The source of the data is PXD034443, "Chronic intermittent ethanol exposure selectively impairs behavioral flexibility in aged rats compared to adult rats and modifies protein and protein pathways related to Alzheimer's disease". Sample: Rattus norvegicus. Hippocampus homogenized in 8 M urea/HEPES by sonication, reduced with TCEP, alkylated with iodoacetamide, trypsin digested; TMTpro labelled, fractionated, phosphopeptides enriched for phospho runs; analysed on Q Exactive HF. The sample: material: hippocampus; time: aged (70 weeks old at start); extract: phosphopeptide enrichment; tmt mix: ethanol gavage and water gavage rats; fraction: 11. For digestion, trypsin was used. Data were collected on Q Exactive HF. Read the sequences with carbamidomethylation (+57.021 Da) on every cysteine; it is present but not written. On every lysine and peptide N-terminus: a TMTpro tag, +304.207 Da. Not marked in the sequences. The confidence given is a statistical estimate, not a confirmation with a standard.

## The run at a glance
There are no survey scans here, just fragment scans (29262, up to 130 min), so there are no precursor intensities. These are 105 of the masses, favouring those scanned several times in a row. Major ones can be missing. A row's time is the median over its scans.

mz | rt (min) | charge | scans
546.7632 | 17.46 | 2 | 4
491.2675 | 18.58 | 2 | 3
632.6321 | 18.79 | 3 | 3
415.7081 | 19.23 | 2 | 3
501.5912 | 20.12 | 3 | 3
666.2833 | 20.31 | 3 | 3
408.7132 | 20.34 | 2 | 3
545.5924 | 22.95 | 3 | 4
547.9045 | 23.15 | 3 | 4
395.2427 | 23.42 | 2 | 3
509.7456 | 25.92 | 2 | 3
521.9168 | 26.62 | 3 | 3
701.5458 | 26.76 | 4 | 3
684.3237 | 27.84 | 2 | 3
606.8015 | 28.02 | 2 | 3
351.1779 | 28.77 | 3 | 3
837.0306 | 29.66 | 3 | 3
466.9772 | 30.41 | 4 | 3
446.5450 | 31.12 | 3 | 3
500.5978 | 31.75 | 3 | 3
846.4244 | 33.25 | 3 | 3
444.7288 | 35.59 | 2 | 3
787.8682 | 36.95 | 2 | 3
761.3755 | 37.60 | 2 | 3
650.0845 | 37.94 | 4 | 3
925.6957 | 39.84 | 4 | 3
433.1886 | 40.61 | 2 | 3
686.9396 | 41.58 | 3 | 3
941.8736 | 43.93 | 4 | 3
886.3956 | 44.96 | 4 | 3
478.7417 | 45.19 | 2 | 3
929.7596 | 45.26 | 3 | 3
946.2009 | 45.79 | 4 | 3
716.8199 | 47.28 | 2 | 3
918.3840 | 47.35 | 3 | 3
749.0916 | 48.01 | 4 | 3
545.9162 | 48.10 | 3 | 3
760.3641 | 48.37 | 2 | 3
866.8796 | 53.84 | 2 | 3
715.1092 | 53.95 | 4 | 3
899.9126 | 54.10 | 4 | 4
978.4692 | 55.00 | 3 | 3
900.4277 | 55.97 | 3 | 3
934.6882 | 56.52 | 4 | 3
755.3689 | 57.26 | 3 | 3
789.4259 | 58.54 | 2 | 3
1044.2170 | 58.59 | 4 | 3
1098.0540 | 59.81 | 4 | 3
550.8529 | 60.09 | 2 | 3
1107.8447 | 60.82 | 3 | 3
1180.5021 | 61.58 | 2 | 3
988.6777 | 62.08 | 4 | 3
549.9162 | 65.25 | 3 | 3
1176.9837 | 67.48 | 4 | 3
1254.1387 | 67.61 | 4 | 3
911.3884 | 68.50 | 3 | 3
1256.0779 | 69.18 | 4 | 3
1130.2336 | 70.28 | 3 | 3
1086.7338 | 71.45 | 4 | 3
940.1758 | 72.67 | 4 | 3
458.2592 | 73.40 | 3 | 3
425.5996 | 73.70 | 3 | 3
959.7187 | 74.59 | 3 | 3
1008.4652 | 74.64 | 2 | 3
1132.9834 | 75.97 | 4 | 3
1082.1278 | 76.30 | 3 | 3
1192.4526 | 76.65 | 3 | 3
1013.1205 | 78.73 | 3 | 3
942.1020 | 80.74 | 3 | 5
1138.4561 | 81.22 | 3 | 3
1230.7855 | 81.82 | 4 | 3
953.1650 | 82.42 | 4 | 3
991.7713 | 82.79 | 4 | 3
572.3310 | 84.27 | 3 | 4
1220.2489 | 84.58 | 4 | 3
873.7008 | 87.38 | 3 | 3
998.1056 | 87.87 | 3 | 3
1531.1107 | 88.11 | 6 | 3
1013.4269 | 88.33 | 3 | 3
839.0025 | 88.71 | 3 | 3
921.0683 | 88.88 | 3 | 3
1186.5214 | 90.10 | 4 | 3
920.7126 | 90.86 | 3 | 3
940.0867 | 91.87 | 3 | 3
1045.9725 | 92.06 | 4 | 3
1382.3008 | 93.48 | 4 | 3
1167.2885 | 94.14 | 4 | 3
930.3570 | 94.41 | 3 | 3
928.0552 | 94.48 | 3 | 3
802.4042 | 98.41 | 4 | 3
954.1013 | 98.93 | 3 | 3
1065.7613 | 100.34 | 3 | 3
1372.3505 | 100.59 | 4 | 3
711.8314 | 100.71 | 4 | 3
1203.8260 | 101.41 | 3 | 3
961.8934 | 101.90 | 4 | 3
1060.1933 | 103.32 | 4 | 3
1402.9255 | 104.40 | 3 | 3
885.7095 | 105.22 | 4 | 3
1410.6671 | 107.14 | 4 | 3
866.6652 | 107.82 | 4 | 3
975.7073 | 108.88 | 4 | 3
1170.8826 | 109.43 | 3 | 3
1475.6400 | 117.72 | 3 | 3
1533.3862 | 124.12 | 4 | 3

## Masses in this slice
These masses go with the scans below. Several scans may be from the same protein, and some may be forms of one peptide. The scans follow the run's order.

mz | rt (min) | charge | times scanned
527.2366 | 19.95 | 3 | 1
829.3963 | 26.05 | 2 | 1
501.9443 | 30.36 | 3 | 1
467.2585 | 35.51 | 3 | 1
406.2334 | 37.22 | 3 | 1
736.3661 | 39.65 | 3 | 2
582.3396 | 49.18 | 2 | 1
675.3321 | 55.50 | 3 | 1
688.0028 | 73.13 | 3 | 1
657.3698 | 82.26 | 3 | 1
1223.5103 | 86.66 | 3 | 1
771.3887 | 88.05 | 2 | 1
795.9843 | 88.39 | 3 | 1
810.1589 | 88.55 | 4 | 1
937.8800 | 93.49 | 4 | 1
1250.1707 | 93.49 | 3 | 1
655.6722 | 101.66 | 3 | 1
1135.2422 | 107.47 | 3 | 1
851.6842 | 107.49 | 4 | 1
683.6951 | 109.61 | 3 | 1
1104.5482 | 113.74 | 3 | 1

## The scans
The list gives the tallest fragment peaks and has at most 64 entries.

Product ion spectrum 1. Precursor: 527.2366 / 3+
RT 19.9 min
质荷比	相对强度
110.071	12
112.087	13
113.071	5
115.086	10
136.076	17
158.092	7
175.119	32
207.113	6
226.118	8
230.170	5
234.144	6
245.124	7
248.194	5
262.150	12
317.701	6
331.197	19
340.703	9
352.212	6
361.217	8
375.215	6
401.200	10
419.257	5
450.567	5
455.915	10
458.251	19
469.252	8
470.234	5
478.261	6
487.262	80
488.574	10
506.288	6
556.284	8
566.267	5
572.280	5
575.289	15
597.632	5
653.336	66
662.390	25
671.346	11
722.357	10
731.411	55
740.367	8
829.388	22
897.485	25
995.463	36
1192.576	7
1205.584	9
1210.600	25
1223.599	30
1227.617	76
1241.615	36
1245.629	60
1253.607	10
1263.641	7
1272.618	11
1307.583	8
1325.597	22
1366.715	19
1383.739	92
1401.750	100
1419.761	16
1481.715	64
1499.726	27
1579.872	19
Candidates, best first: {"GGSRS[+79.9663]PS[+79.9663]PQSR": 0.98}
From: Phosphatidylinositol 4,5-bisphosphate 5-phosphatase A (Inpp5j, Q9JMC1)
Interpreted peaks: 112.09 (immonium R-NH3), 158.09 (y1-NH3), 175.12 (y1), 245.12 (y2-NH3), 262.15 (y2), 419.26 (b2), 469.25 (y4-H2O), 470.23 (y4-NH3), 487.26 (y4), 506.29 (b3), 556.28 (y5-H3PO4), 653.34 (y6-H3PO4), 662.39 (b4), 731.41 (b5-H3PO4), 829.39 (b5), 995.46 (b7-H3PO4)

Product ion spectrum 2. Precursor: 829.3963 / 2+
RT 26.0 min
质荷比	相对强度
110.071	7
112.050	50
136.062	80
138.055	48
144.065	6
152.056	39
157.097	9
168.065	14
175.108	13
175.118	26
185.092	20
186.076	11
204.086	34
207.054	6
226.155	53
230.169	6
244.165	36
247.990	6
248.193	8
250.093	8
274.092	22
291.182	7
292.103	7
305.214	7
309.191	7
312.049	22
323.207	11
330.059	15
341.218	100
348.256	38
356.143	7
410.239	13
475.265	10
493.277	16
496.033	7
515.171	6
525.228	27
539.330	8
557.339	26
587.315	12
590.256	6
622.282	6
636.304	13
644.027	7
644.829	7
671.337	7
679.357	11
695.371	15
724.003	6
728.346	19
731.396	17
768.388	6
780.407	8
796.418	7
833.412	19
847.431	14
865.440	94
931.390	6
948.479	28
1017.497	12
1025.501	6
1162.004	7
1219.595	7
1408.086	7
Candidates, best first: unknown

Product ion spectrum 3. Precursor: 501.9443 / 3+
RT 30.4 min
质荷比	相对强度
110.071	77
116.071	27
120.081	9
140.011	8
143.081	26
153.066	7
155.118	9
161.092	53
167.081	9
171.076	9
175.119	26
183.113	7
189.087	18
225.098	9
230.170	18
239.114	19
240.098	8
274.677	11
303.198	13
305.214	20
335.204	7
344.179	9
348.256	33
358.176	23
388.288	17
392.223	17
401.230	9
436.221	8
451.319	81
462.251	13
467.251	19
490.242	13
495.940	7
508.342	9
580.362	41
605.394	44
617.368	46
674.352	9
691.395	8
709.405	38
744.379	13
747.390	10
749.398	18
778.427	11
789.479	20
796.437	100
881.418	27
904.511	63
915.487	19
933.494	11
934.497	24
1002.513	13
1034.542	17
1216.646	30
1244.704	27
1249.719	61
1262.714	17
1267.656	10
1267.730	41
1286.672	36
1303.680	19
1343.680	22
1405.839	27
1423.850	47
Candidates, best first: {"SRS[+79.9663]PSPGK": 0.95}
From: Phosphatidylinositol 4,5-bisphosphate 5-phosphatase A (Inpp5j, Q9JMC1)
Interpreted peaks: 274.68 (b2^2), 303.20 (y3^2), 305.21 (whole tag), 358.18 (b3^2), 401.23 (b5-H3PO4^2), 451.32 (y1), 495.94 (precursor-H2O^3), 508.34 (y2), 605.39 (y3), 617.37 (b3-H3PO4), 789.48 (y5), 881.42 (b5-H2O)

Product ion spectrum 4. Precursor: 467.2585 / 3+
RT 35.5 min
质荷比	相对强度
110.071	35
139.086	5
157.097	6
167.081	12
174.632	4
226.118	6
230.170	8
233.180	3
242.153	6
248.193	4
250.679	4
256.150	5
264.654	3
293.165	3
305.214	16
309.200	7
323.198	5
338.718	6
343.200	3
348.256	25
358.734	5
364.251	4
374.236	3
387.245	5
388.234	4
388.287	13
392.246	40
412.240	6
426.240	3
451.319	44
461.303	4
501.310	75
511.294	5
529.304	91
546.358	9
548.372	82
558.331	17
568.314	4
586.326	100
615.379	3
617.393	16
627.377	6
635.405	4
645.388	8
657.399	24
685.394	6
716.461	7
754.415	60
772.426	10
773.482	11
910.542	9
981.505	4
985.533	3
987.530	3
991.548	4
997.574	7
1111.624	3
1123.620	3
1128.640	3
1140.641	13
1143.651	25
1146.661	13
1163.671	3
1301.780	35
Candidates, best first: {"SHGVS[+79.9663]PK": 0.99}
From: Acyl-coenzyme A thioesterase 1 (Acot1, O88267)
Interpreted peaks: 110.07 (immonium H), 157.10 (int. GV), 256.15 (b2-H2O^2), 305.21 (whole tag), 309.20 (y3-H3PO4^2), 343.20 (b4^2), 358.73 (y4-H3PO4^2), 364.25 (a1), 387.25 (y5-H3PO4^2), 392.25 (b1), 426.24 (b6-H3PO4^2), 451.32 (y1), 501.31 (a2), 511.29 (b2-H2O), 529.30 (b2), 548.37 (y2), 558.33 (a3), 568.31 (b3-H2O), 586.33 (b3), 617.39 (y3-H3PO4), 657.40 (a4), 685.39 (b4), 716.46 (y4-H3PO4), 754.42 (b5-H3PO4), 773.48 (y5-H3PO4), 910.54 (y6-H3PO4)

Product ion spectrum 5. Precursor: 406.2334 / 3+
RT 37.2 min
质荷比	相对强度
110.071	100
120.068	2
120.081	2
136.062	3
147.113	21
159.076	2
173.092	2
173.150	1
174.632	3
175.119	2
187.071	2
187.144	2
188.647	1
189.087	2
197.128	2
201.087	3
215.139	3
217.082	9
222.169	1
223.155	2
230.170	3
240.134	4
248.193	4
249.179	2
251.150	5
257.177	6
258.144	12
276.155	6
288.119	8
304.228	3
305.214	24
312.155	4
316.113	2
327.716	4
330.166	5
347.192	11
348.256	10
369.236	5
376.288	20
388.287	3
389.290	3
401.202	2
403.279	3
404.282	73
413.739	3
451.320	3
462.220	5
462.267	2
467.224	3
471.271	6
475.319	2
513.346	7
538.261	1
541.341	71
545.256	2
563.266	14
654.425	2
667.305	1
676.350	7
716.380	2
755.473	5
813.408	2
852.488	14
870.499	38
Candidates, best first: no reliable match

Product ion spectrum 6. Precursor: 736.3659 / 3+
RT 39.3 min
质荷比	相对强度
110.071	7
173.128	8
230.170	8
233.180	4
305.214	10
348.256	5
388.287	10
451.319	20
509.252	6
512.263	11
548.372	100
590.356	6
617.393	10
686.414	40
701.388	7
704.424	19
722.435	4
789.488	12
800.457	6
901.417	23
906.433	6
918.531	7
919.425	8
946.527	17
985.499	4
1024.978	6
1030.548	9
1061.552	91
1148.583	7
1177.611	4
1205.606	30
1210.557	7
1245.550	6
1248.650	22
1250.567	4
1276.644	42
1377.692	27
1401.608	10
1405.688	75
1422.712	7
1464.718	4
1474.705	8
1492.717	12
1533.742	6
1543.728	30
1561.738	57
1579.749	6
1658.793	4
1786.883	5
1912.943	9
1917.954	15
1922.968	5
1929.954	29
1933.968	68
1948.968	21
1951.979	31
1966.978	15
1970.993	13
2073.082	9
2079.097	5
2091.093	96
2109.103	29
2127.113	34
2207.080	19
Candidates, best first: {"REQVEDSGAESS[+79.9663]PK": 0.98}
From: Rat GCP360 (Golgb1, Q63714)
Interpreted peaks: 305.21 (whole tag), 451.32 (y1), 548.37 (y2), 590.36 (b2), 617.39 (y3-H3PO4), 701.39 (b3-NH3), 704.42 (y4-H3PO4), 800.46 (b4-NH3), 918.53 (a5), 946.53 (b5), 1061.55 (b6), 1148.58 (b7), 1177.61 (a8), 1205.61 (b8), 1248.65 (a9), 1276.64 (b9), 1377.69 (a10), 1405.69 (b10), 1464.72 (a11), 1474.71 (b11-H2O), 1492.72 (b11), 1561.74 (b12-H3PO4), 1658.79 (b13-H3PO4), 2207.08 (precursor)

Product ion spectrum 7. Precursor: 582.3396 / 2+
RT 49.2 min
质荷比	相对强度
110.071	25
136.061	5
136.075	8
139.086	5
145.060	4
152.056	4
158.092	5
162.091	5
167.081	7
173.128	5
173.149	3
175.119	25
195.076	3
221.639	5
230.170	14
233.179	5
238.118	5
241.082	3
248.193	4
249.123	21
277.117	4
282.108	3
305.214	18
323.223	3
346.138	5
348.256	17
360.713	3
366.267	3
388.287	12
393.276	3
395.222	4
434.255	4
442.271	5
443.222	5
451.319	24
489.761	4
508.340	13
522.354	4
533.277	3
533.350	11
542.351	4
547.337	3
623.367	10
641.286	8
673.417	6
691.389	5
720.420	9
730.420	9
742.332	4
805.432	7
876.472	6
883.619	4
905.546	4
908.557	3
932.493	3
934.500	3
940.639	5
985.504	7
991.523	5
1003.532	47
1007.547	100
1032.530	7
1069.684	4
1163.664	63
Candidates, best first: {"EISGNALR": 0.90}
From: Glutamate receptor ionotropic, NMDA 1 (Grin1, P35439)
Interpreted peaks: 158.09 (y1-NH3), 175.12 (y1), 305.21 (whole tag), 434.26 (b1), 547.34 (b2), 691.39 (b4), 730.42 (y7), 805.43 (b5), 876.47 (b6), 1163.66 (precursor)

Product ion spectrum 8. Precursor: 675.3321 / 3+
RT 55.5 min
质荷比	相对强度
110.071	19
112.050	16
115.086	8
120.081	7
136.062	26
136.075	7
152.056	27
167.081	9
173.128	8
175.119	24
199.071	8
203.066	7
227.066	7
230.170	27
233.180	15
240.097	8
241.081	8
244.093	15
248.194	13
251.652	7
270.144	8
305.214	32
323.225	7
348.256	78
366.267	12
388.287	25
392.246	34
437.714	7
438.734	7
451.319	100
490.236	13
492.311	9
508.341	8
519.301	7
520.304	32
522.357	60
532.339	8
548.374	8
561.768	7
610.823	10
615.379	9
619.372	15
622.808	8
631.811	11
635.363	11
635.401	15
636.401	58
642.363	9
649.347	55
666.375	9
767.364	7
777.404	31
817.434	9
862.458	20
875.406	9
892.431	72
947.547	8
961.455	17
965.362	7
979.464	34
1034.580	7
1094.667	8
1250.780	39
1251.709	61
Candidates, best first: {"SQEQDSLS[+79.9663]ENAK": 0.99}
From: Rat GCP360 (Golgb1, Q63714)
Interpreted peaks: 203.07 (int. DS), 244.09 (int. QD), 305.21 (whole tag), 392.25 (b1), 451.32 (y1), 492.31 (a2), 520.30 (b2), 522.36 (y2), 619.37 (y3-NH3), 636.40 (y3), 649.35 (b3), 777.40 (b4), 875.41 (b5-NH3), 892.43 (b5), 947.55 (y6-H3PO4), 961.46 (b6-H2O), 979.46 (b6), 1034.58 (y7-H3PO4)

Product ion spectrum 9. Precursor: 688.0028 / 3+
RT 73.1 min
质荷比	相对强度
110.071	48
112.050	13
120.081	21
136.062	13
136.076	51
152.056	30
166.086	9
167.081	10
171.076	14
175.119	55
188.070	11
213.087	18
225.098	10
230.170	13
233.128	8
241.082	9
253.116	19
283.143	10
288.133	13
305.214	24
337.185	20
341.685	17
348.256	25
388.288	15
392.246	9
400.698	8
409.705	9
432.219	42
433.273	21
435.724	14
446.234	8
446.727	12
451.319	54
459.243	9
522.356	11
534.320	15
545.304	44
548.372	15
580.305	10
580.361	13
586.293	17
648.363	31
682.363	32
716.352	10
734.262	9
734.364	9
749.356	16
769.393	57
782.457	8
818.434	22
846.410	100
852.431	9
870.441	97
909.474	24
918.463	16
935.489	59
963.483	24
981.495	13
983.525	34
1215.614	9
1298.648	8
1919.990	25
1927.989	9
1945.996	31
Candidates, best first: {"QTNTS[+79.9663]YLTSHLAADR": 0.70, "QTNT[+79.9663]SYLTSHLAADR": 0.30}
From: non-specific serine/threonine protein kinase (Csnk1g1, A0A8I5ZUI8)
Interpreted peaks under the best match: 110.07 (immonium H), 136.08 (immonium Y), 175.12 (y1), 225.10 (int. SH), 305.21 (whole tag), 341.69 (y6^2), 432.22 (y4), 433.27 (b1), 435.72 (y8^2), 534.32 (b2), 545.30 (y5), 648.36 (b3), 682.36 (y6), 769.39 (y7), 818.43 (b5-H3PO4), 852.43 (y8-H2O), 870.44 (y8), 981.50 (b6-H3PO4), 983.53 (y9), 1215.61 (y11-H3PO4)

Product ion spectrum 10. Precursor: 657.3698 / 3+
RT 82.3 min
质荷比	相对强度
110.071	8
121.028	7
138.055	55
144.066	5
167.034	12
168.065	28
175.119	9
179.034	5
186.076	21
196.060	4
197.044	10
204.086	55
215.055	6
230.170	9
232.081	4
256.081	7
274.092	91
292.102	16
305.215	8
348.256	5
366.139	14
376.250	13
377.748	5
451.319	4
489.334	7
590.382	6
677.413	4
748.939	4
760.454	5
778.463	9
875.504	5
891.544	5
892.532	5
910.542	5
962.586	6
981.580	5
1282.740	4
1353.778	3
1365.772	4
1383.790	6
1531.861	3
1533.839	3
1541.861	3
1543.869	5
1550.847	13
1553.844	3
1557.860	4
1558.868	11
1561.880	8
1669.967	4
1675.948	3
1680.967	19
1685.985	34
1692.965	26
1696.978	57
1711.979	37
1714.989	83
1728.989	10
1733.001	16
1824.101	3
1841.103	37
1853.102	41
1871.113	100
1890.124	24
Candidates, best first: {"AITSTLASS[+79.9663]FKR": 0.60, "AITSTLAS[+79.9663]SFKR": 0.30}
From: Glutamate receptor ionotropic, NMDA 1 (Grin1, P35439)
Interpreted peaks under the best match: 175.12 (y1), 305.22 (whole tag), 348.26 (a1), 376.25 (b1), 377.75 (y3^2), 489.33 (b2), 590.38 (b3), 677.41 (b4), 748.94 (y11-H3PO4^2), 760.45 (b5-H2O), 778.46 (b5), 891.54 (b6), 910.54 (y5-H3PO4), 962.59 (b7), 981.58 (y6-H3PO4), 1282.74 (y9-H3PO4), 1383.79 (y10-H3PO4)

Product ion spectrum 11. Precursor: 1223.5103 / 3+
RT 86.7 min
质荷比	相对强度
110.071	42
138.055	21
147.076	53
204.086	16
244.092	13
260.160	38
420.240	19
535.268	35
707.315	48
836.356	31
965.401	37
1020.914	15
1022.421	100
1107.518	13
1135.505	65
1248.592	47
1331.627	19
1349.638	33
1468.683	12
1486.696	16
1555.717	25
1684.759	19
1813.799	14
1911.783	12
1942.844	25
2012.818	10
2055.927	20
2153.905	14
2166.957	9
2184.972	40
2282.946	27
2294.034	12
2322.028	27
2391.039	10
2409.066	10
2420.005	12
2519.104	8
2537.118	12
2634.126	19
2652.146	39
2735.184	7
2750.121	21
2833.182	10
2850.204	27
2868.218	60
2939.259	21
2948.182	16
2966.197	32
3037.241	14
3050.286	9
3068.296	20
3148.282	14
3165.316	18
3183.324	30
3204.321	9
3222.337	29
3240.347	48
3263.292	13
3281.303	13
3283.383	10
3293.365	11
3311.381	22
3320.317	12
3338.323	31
Candidates, best first: {"DDGDEEGLLTHS[+79.9663]EEELEHSQDTDAEDGALQ": 0.99}
From: RALY heterogeneous nuclear ribonucleoprotein (Raly, A0A8I6A4E6)
Interpreted peaks: 110.07 (immonium H), 147.08 (y1), 244.09 (int. QD), 260.16 (y2), 420.24 (b1), 535.27 (b2), 707.32 (b4), 836.36 (b5), 965.40 (b6), 1020.91 (b15^2), 1022.42 (b7), 1107.52 (a8), 1135.51 (b8), 1248.59 (b9), 1331.63 (b10-H2O), 1349.64 (b10), 1468.68 (b11-H2O), 1486.70 (b11), 1555.72 (b12-H3PO4), 1684.76 (b13-H3PO4), 1813.80 (b14-H3PO4), 1911.78 (b14), 1942.84 (b15-H3PO4), 2055.93 (b16-H3PO4), 2153.91 (b16), 2184.97 (b17-H3PO4), 2282.95 (b17), 2322.03 (b18-H3PO4), 2409.07 (b19-H3PO4), 2420.01 (b18), 2537.12 (b20-H3PO4), 2652.15 (b21-H3PO4), 2735.18 (y25-H3PO4), 2750.12 (b21), 2833.18 (y25), 2868.22 (b23-H3PO4), 2939.26 (b24-H3PO4), 2948.18 (b23-H2O), 2966.20 (b23), 3037.24 (b24), 3068.30 (b25-H3PO4), 3148.28 (b25-H2O), 3183.32 (b26-H3PO4), 3240.35 (b27-H3PO4), 3263.29 (b26-H2O), 3281.30 (b26), 3311.38 (b28-H3PO4), 3320.32 (b27-H2O), 3338.32 (b27)

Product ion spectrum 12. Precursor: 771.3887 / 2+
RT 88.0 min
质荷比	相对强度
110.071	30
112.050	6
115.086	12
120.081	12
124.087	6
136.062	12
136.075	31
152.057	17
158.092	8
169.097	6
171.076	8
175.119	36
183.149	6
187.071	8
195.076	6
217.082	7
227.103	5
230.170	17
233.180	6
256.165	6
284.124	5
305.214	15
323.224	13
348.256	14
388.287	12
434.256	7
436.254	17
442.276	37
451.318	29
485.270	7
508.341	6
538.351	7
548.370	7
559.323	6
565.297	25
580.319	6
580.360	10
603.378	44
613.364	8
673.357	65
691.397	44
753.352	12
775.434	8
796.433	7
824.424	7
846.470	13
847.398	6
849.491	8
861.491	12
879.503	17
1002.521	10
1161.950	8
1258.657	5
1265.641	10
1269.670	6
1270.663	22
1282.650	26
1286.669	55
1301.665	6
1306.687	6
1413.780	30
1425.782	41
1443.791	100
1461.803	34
Candidates, best first: {"MEPLASS[+79.9663]PLGR": 0.90, "MEPLAS[+79.9663]SPLGR": 0.10}
From: Nuclear receptor coactivator 3 (Ncoa3, Q9EPU2)
Interpreted peaks under the best match: 158.09 (y1-NH3), 175.12 (y1), 305.21 (whole tag), 436.25 (b1), 442.28 (y4), 565.30 (b2), 775.43 (b4), 846.47 (b5), 879.50 (y9-H3PO4), 1002.52 (b7-H3PO4), 1269.67 (b10-H3PO4)

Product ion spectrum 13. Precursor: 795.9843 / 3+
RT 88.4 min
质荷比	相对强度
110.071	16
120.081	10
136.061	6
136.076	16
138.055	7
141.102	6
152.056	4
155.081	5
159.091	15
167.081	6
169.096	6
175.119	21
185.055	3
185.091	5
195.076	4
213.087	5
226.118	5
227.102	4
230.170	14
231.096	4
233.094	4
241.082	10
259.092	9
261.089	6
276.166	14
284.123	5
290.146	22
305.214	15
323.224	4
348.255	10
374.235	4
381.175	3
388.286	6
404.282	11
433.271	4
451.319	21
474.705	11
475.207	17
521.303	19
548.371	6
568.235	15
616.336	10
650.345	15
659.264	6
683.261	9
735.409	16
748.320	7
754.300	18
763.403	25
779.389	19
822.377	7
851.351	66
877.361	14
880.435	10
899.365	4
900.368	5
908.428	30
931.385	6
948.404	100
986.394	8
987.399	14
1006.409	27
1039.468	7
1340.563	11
Candidates, best first: {"S[+79.9663]FEEEMEGDPPADYDDR": 0.99}
From: Exostosin-like 3 (Extl3, F7F308)
Interpreted peaks: 120.08 (immonium F), 136.08 (immonium Y), 141.10 (int. PA-CO), 169.10 (int. PA), 175.12 (y1), 185.09 (int. DP-CO), 213.09 (int. DP), 231.10 (int. EE-CO), 233.09 (int. EM-CO), 241.08 (int. EE-H2O), 259.09 (int. EE), 261.09 (int. EM), 284.12 (int. PAD), 290.15 (y2), 305.21 (whole tag), 381.18 (int. DPPA), 474.71 (y8^2), 521.30 (b2-H3PO4), 568.24 (y4), 650.35 (b3-H3PO4), 659.26 (int. PPADYD), 683.26 (y5), 748.32 (b3), 754.30 (y6), 779.39 (b4-H3PO4), 851.35 (y7), 877.36 (b4), 908.43 (b5-H3PO4), 931.39 (y8-NH3), 948.40 (y8), 1006.41 (b5), 1039.47 (b6-H3PO4), 1340.56 (b9-H3PO4)

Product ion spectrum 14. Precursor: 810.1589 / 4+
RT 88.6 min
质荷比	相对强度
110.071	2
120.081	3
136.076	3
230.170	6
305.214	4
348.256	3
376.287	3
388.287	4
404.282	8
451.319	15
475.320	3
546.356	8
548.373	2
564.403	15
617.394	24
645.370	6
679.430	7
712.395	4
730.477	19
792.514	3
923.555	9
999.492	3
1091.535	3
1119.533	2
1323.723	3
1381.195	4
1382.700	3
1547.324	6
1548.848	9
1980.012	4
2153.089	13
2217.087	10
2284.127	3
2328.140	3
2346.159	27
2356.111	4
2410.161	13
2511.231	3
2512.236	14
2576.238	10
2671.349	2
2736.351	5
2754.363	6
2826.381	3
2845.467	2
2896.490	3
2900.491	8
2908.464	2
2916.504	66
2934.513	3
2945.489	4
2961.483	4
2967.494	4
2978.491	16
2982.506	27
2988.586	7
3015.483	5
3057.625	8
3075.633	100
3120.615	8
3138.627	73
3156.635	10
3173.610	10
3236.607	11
Candidates, best first: {"VAAALPGM[+15.9949]ESTQDRS[+79.9663]REDMIDIK": 0.70, "VAAALPGM[+15.9949]ES[+79.9663]TQDRSREDMIDIK": 0.20, "VAAALPGM[+15.9949]EST[+79.9663]QDRSREDMIDIK": 0.10}
From: Ras-related protein Rab-6A (Rab6a, Q9WVB1)
Interpreted peaks under the best match: 305.21 (whole tag), 376.29 (a1), 404.28 (b1), 451.32 (y1), 475.32 (b2), 546.36 (b3), 564.40 (y2), 617.39 (b4), 679.43 (y3), 730.48 (b5), 792.51 (y4), 923.56 (y5), 1323.72 (y8), 1548.85 (y10-H3PO4), 1980.01 (y14-H3PO4), 2217.09 (b18-H3PO4), 2410.16 (y18-H3PO4), 2576.24 (b21-H3PO4), 2736.35 (y22-H3PO4)

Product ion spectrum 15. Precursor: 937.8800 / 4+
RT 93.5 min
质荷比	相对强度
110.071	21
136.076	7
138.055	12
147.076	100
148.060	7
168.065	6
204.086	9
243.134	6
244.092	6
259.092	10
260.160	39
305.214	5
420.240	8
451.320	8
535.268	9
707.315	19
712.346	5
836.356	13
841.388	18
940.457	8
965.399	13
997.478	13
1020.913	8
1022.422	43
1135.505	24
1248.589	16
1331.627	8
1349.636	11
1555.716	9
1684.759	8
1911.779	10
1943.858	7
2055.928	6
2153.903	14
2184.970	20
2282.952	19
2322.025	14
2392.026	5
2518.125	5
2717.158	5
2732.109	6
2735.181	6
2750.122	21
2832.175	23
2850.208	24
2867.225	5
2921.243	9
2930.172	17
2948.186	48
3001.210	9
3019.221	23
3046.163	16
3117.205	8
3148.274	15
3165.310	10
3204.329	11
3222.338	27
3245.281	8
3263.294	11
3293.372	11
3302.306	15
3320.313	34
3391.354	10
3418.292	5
Against scan 11, this peptide measures about 79.98 Da heavier. The peaks in common include scan 11's b9, b10, b14, b15^2, b16, b17, y1 and y2. Moved by the same mass: scan 11's b23 to 3046.16, b24 to 3117.21, b27 to 3418.29.
Candidates, best first: {"DDGDEEGLLTHS[+79.9663]EEELEHS[+79.9663]QDTDAEDGALQ": 0.75, "DDGDEEGLLTHS[+79.9663]EEELEHSQDT[+79.9663]DAEDGALQ": 0.25}
From: RALY heterogeneous nuclear ribonucleoprotein (Raly, A0A8I6A4E6)
Interpreted peaks under the best match: 110.07 (immonium H), 147.08 (y1), 243.13 (y2-NH3), 244.09 (int. QD), 259.09 (int. EE), 260.16 (y2), 305.21 (whole tag), 420.24 (b1), 535.27 (b2), 707.32 (b4), 836.36 (b5), 965.40 (b6), 1020.91 (b15^2), 1022.42 (b7), 1135.51 (b8), 1248.59 (b9), 1331.63 (b10-H2O), 1349.64 (b10), 1555.72 (b12-H3PO4), 1684.76 (b13-H3PO4), 1911.78 (b14), 2055.93 (b16-H3PO4), 2153.90 (b16), 2184.97 (b17-H3PO4), 2282.95 (b17), 2322.03 (b18-H3PO4), 2732.11 (b21-H3PO4), 2948.19 (b23-H3PO4), 3019.22 (b24-H3PO4), 3046.16 (b23), 3117.21 (b24), 3148.27 (b25-H3PO4), 3263.29 (b26-H3PO4), 3320.31 (b27-H3PO4), 3391.35 (b28-H3PO4), 3418.29 (b27)

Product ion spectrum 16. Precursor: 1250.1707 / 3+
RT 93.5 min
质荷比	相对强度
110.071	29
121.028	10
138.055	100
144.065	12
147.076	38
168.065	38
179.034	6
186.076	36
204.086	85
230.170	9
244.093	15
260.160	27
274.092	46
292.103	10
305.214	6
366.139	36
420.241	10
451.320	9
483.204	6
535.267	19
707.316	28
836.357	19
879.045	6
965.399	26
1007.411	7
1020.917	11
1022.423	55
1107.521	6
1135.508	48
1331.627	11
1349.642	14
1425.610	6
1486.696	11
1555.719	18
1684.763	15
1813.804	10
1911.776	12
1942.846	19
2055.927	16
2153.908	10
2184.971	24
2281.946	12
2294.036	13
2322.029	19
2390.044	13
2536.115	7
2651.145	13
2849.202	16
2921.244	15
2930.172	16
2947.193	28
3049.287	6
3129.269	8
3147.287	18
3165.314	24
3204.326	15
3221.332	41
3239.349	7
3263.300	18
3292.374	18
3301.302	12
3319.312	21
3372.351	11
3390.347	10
Against scan 11, this peptide measures about 79.98 Da heavier. Shared peaks include that scan's b8, b10, b11, b14, b15^2, b16, y1 and y2.
Candidates, best first: {"DDGDEEGLLTHS[+79.9663]EEELEHS[+79.9663]QDTDAEDGALQ": 0.65, "DDGDEEGLLTHS[+79.9663]EEELEHSQDT[+79.9663]DAEDGALQ": 0.35}
From: RALY heterogeneous nuclear ribonucleoprotein (Raly, A0A8I6A4E6)
Interpreted peaks under the best match: 110.07 (immonium H), 147.08 (y1), 244.09 (int. DGA), 260.16 (y2), 305.21 (whole tag), 420.24 (b1), 535.27 (b2), 707.32 (b4), 836.36 (b5), 965.40 (b6), 1020.92 (b15^2), 1022.42 (b7), 1135.51 (b8), 1331.63 (b10-H2O), 1349.64 (b10), 1486.70 (b11), 1555.72 (b12-H3PO4), 1684.76 (b13-H3PO4), 1813.80 (b14-H3PO4), 1911.78 (b14), 1942.85 (b15-H3PO4), 2055.93 (b16-H3PO4), 2153.91 (b16), 2184.97 (b17-H3PO4), 2322.03 (b18-H3PO4), 3263.30 (b26-H3PO4)

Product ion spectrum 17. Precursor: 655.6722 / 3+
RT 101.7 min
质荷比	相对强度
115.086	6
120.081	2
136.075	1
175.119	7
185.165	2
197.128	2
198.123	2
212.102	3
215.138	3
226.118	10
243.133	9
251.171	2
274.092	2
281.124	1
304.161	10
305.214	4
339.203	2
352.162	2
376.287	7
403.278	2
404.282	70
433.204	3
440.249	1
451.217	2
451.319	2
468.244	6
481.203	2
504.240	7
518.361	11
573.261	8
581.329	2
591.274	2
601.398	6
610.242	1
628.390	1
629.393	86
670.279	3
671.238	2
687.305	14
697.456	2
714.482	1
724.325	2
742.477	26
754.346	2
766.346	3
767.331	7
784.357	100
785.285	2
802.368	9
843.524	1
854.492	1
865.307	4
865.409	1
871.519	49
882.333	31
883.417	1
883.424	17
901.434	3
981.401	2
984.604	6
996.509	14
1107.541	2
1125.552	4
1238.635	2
Candidates, best first: {"VPQLEIVPNS[+79.9663]AEER": 0.99}
From: Alpha-S1-casein (CSN1S1, P02662, Bos taurus), a common contaminant
Interpreted peaks: 175.12 (y1), 197.13 (int. VP), 198.12 (int. PQ-CO), 212.10 (int. PN), 215.14 (int. LE-CO), 226.12 (int. PQ), 243.13 (int. LE), 304.16 (y2), 305.21 (whole tag), 339.20 (int. PQL), 376.29 (a1), 404.28 (b1), 433.20 (y3), 468.24 (int. PQLE), 504.24 (y4), 573.26 (y5-H3PO4), 581.33 (int. PQLEI), 601.40 (a3), 629.39 (b3), 671.24 (y5), 687.31 (y6-H3PO4), 714.48 (a4), 724.33 (y12-NH3^2), 742.48 (b4), 784.36 (y7-H3PO4), 785.29 (y6), 843.52 (a5), 854.49 (b5-NH3), 865.31 (y7-NH3), 871.52 (b5), 882.33 (y7), 883.42 (y8-H3PO4), 981.40 (y8), 984.60 (b6), 996.51 (y9-H3PO4), 1125.55 (y10-H3PO4), 1238.64 (y11-H3PO4)

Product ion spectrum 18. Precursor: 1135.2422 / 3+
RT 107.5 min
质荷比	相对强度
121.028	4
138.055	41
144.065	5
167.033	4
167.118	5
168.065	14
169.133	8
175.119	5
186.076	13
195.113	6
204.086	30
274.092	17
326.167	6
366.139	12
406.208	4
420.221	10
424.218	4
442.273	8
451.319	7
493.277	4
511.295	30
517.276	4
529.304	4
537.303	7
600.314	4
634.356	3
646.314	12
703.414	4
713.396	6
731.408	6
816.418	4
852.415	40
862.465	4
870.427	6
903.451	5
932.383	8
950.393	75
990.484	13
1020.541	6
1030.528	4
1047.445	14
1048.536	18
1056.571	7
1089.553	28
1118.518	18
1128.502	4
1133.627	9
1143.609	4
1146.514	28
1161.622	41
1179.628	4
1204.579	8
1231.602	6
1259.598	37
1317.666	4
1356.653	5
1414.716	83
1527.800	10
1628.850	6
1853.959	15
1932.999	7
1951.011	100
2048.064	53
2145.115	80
Candidates, best first: {"HS[+79.9663]PEDPVLPPPPQTLPLDVSSGLPESGTR": 0.99}
From: Phosphatidylinositol 4,5-bisphosphate 5-phosphatase A (Inpp5j, Q9JMC1)
Interpreted peaks: 167.12 (int. PP-CO), 175.12 (y1), 195.11 (int. PP), 420.22 (y4), 424.22 (int. PPQT), 442.27 (b1), 511.30 (b2-H3PO4), 517.28 (int. PPPPQ), 537.30 (int. PPQTL), 634.36 (int. PPPQTL), 646.31 (y6), 816.42 (y8), 852.42 (b5-H3PO4), 903.45 (y9), 932.38 (b5-H2O), 950.39 (b5), 990.48 (y10), 1047.45 (b6), 1048.54 (b7-H3PO4), 1089.55 (y11), 1118.52 (a7), 1128.50 (b7-H2O), 1146.51 (b7), 1161.62 (b8-H3PO4), 1204.58 (y12), 1231.60 (a8), 1259.60 (b8), 1317.67 (y13), 1356.65 (b9), 1414.72 (y14), 1527.80 (y15), 1628.85 (y16), 1853.96 (y18), 1933.00 (y19-H2O), 1951.01 (y19), 2048.06 (y20), 2145.12 (y21)

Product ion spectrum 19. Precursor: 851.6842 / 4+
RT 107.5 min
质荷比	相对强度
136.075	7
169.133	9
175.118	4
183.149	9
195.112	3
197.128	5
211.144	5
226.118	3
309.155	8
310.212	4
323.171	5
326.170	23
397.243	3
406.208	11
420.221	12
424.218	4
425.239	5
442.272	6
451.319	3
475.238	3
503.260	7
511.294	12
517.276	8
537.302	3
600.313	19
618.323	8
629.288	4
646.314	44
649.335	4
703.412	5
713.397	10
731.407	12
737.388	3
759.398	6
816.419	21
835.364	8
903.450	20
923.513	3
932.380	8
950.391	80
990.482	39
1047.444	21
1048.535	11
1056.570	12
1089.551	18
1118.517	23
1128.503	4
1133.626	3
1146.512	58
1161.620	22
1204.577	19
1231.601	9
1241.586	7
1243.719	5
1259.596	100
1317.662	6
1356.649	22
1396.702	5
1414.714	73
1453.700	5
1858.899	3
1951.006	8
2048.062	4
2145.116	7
Same neutral mass as scan 18, in a different charge state and at about the same time. The peaks in common include that scan's y10, y11, y12, y13, y14, y19, y20 and y21.
Candidates, best first: {"HS[+79.9663]PEDPVLPPPPQTLPLDVSSGLPESGTR": 0.99}
From: Phosphatidylinositol 4,5-bisphosphate 5-phosphatase A (Inpp5j, Q9JMC1)
Interpreted peaks: 169.13 (int. PV-CO), 175.12 (y1), 183.15 (int. LP-CO), 195.11 (int. PP), 197.13 (int. PV), 211.14 (int. LP), 226.12 (int. PQ), 310.21 (int. PVL), 323.17 (int. PPQ), 326.17 (int. PLD), 420.22 (y4), 424.22 (int. PPQT), 425.24 (int. DPVL), 442.27 (b1), 475.24 (b6-H3PO4^2), 511.29 (b2-H3PO4), 517.28 (int. PPPPQ), 537.30 (int. PPQTL), 618.32 (int. PPPPQT), 629.29 (y6-NH3), 646.31 (y6), 737.39 (b4-H3PO4), 759.40 (y7), 816.42 (y8), 835.36 (b4), 903.45 (y9), 932.38 (b5-H2O), 950.39 (b5), 990.48 (y10), 1047.44 (b6), 1048.54 (b7-H3PO4), 1089.55 (y11), 1118.52 (a7), 1128.50 (b7-H2O), 1146.51 (b7), 1161.62 (b8-H3PO4), 1204.58 (y12), 1231.60 (a8), 1241.59 (b8-H2O), 1259.60 (b8), 1317.66 (y13), 1356.65 (b9), 1396.70 (y14-H2O), 1414.71 (y14), 1453.70 (b10), 1858.90 (b14-H2O), 1951.01 (y19), 2048.06 (y20), 2145.12 (y21)

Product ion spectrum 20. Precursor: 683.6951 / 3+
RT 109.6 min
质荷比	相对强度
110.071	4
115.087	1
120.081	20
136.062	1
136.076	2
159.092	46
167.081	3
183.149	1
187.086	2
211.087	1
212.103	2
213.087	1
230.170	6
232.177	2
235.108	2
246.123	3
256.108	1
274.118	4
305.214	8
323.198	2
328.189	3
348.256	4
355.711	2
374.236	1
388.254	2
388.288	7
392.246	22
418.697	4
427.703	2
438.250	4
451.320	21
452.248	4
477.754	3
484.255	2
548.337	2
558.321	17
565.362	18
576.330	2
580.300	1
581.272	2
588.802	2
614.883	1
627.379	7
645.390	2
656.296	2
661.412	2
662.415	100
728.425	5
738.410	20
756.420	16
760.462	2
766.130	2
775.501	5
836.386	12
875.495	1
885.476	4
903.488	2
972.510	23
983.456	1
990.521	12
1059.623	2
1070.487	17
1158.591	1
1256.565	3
Candidates, best first: {"SPS[+79.9663]PTFSWLPNK": 0.95}
From: Choline-phosphate cytidylyltransferase B (Pcyt1b, Q9QZC4)
Interpreted peaks: 120.08 (immonium F), 159.09 (immonium W), 212.10 (int. PN), 235.11 (int. FS), 246.12 (int. SW-CO), 256.11 (int. SW-H2O), 274.12 (int. SW), 305.21 (whole tag), 323.20 (y3-NH3^2), 388.25 (y4^2), 392.25 (b1), 451.32 (y1), 484.26 (int. SWLP), 548.34 (y2-NH3), 558.32 (b3-H3PO4), 565.36 (y2), 645.39 (y3-NH3), 656.30 (b3), 662.42 (y3), 756.42 (b5-H3PO4), 775.50 (y4), 836.39 (b5-H2O), 903.49 (b6-H3PO4), 983.46 (b6-H2O), 990.52 (b7-H3PO4), 1070.49 (b7-H2O), 1256.57 (b8-H2O)

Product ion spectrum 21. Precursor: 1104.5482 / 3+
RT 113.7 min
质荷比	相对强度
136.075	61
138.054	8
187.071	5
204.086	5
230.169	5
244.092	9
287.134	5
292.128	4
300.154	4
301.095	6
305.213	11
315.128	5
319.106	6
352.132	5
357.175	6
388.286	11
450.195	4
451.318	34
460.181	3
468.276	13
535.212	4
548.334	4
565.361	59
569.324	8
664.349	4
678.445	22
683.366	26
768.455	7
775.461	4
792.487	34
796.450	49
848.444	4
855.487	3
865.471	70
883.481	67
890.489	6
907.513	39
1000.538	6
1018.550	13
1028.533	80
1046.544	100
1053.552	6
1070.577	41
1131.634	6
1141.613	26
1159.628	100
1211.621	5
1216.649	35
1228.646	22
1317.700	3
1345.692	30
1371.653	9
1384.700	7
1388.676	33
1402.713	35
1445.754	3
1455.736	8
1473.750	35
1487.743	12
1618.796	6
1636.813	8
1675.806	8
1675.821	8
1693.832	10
Candidates, best first: {"YTNLSYIGEGAYGMVCSAYDNLNK": 0.99}
From: Mitogen-activated protein kinase 1 (Mapk1, P63086)
Interpreted peaks: 136.08 (immonium Y), 187.07 (int. GE), 244.09 (int. GEG), 292.13 (int. GAY), 300.15 (int. IGE), 301.10 (int. CSA-H2O), 305.21 (whole tag), 315.13 (int. GEGA), 319.11 (int. CSA), 352.13 (int. YGM), 357.18 (int. IGEG), 451.32 (y1), 468.28 (b1), 548.33 (y2-NH3), 565.36 (y2), 569.32 (b2), 678.45 (y3), 683.37 (b3), 768.46 (a4), 775.46 (y4-NH3), 792.49 (y4), 796.45 (b4), 855.49 (a5), 865.47 (b5-H2O), 883.48 (b5), 890.49 (y5-NH3), 907.51 (y5), 1018.55 (a6), 1028.53 (b6-H2O), 1046.54 (b6), 1053.55 (y6-NH3), 1070.58 (y6), 1131.63 (a7), 1141.61 (y7), 1159.63 (b7), 1211.62 (y8-NH3), 1216.65 (b8), 1228.65 (y8), 1317.70 (a9), 1345.69 (b9), 1371.65 (y9-NH3), 1384.70 (b10-H2O), 1388.68 (y9), 1402.71 (b10), 1445.75 (a11), 1455.74 (b11-H2O), 1473.75 (b11), 1487.74 (y10), 1618.80 (y11), 1636.81 (b12), 1675.81 (y12), 1675.82 (b13-H2O), 1693.83 (b13)

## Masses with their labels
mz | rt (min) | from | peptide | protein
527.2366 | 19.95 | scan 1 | GGSRS[+79.9663]PS[+79.9663]PQSR | Inpp5j
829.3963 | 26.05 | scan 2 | unlabelled | -
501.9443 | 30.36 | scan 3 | SRS[+79.9663]PSPGK | Inpp5j
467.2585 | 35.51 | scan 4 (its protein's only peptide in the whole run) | SHGVS[+79.9663]PK | Acot1 (rests on one peptide)
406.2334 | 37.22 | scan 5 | unlabelled | -
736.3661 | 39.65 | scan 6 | REQVEDSGAESS[+79.9663]PK | Golgb1
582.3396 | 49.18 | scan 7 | EISGNALR | Grin1
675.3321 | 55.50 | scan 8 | SQEQDSLS[+79.9663]ENAK | Golgb1
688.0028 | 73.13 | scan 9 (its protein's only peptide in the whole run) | QTNTS[+79.9663]YLTSHLAADR (site uncertain) | Csnk1g1 (rests on one peptide)
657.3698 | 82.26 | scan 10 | AITSTLASS[+79.9663]FKR (site uncertain) | Grin1
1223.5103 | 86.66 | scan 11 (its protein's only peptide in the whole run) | DDGDEEGLLTHS[+79.9663]EEELEHSQDTDAEDGALQ | Raly (rests on one peptide)
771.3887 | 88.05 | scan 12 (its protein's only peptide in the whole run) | MEPLASS[+79.9663]PLGR (site uncertain) | Ncoa3 (rests on one peptide)
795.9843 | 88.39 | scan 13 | S[+79.9663]FEEEMEGDPPADYDDR | Extl3
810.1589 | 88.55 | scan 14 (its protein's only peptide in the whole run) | VAAALPGM[+15.9949]ESTQDRS[+79.9663]REDMIDIK (site uncertain) | Rab6a (rests on one peptide)
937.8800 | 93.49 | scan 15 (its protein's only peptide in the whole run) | DDGDEEGLLTHS[+79.9663]EEELEHS[+79.9663]QDTDAEDGALQ (site uncertain) | Raly (rests on one peptide)
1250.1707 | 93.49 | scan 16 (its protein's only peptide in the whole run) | DDGDEEGLLTHS[+79.9663]EEELEHS[+79.9663]QDTDAEDGALQ (site uncertain) | Raly (rests on one peptide)
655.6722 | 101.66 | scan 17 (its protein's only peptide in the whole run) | VPQLEIVPNS[+79.9663]AEER | CSN1S1 of Bos taurus, a contaminant (rests on one peptide)
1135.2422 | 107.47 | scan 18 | HS[+79.9663]PEDPVLPPPPQTLPLDVSSGLPESGTR | Inpp5j
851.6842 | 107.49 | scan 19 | HS[+79.9663]PEDPVLPPPPQTLPLDVSSGLPESGTR | Inpp5j
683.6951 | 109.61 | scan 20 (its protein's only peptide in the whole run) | SPS[+79.9663]PTFSWLPNK | Pcyt1b (rests on one peptide)
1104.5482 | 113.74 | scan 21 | YTNLSYIGEGAYGMVCSAYDNLNK | Mapk1

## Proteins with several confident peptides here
- Scans 1, 3, 18 and 19: 3 peptides of Phosphatidylinositol 4,5-bisphosphate 5-phosphatase A (Inpp5j, Q9JMC1). These scans cover residues 291-319, 868-875 and 903-913 of its 1001 residues.
- Scans 6 and 8: 2 peptides of Rat GCP360 (Golgb1, Q63714). These scans cover residues 897-910 and 1733-1744 of its 3187 residues.
- Scans 7 and 10: 2 peptides of Glutamate receptor ionotropic, NMDA 1 (Grin1, P35439). These scans cover residues 253-260 and 882-893 of its 938 residues.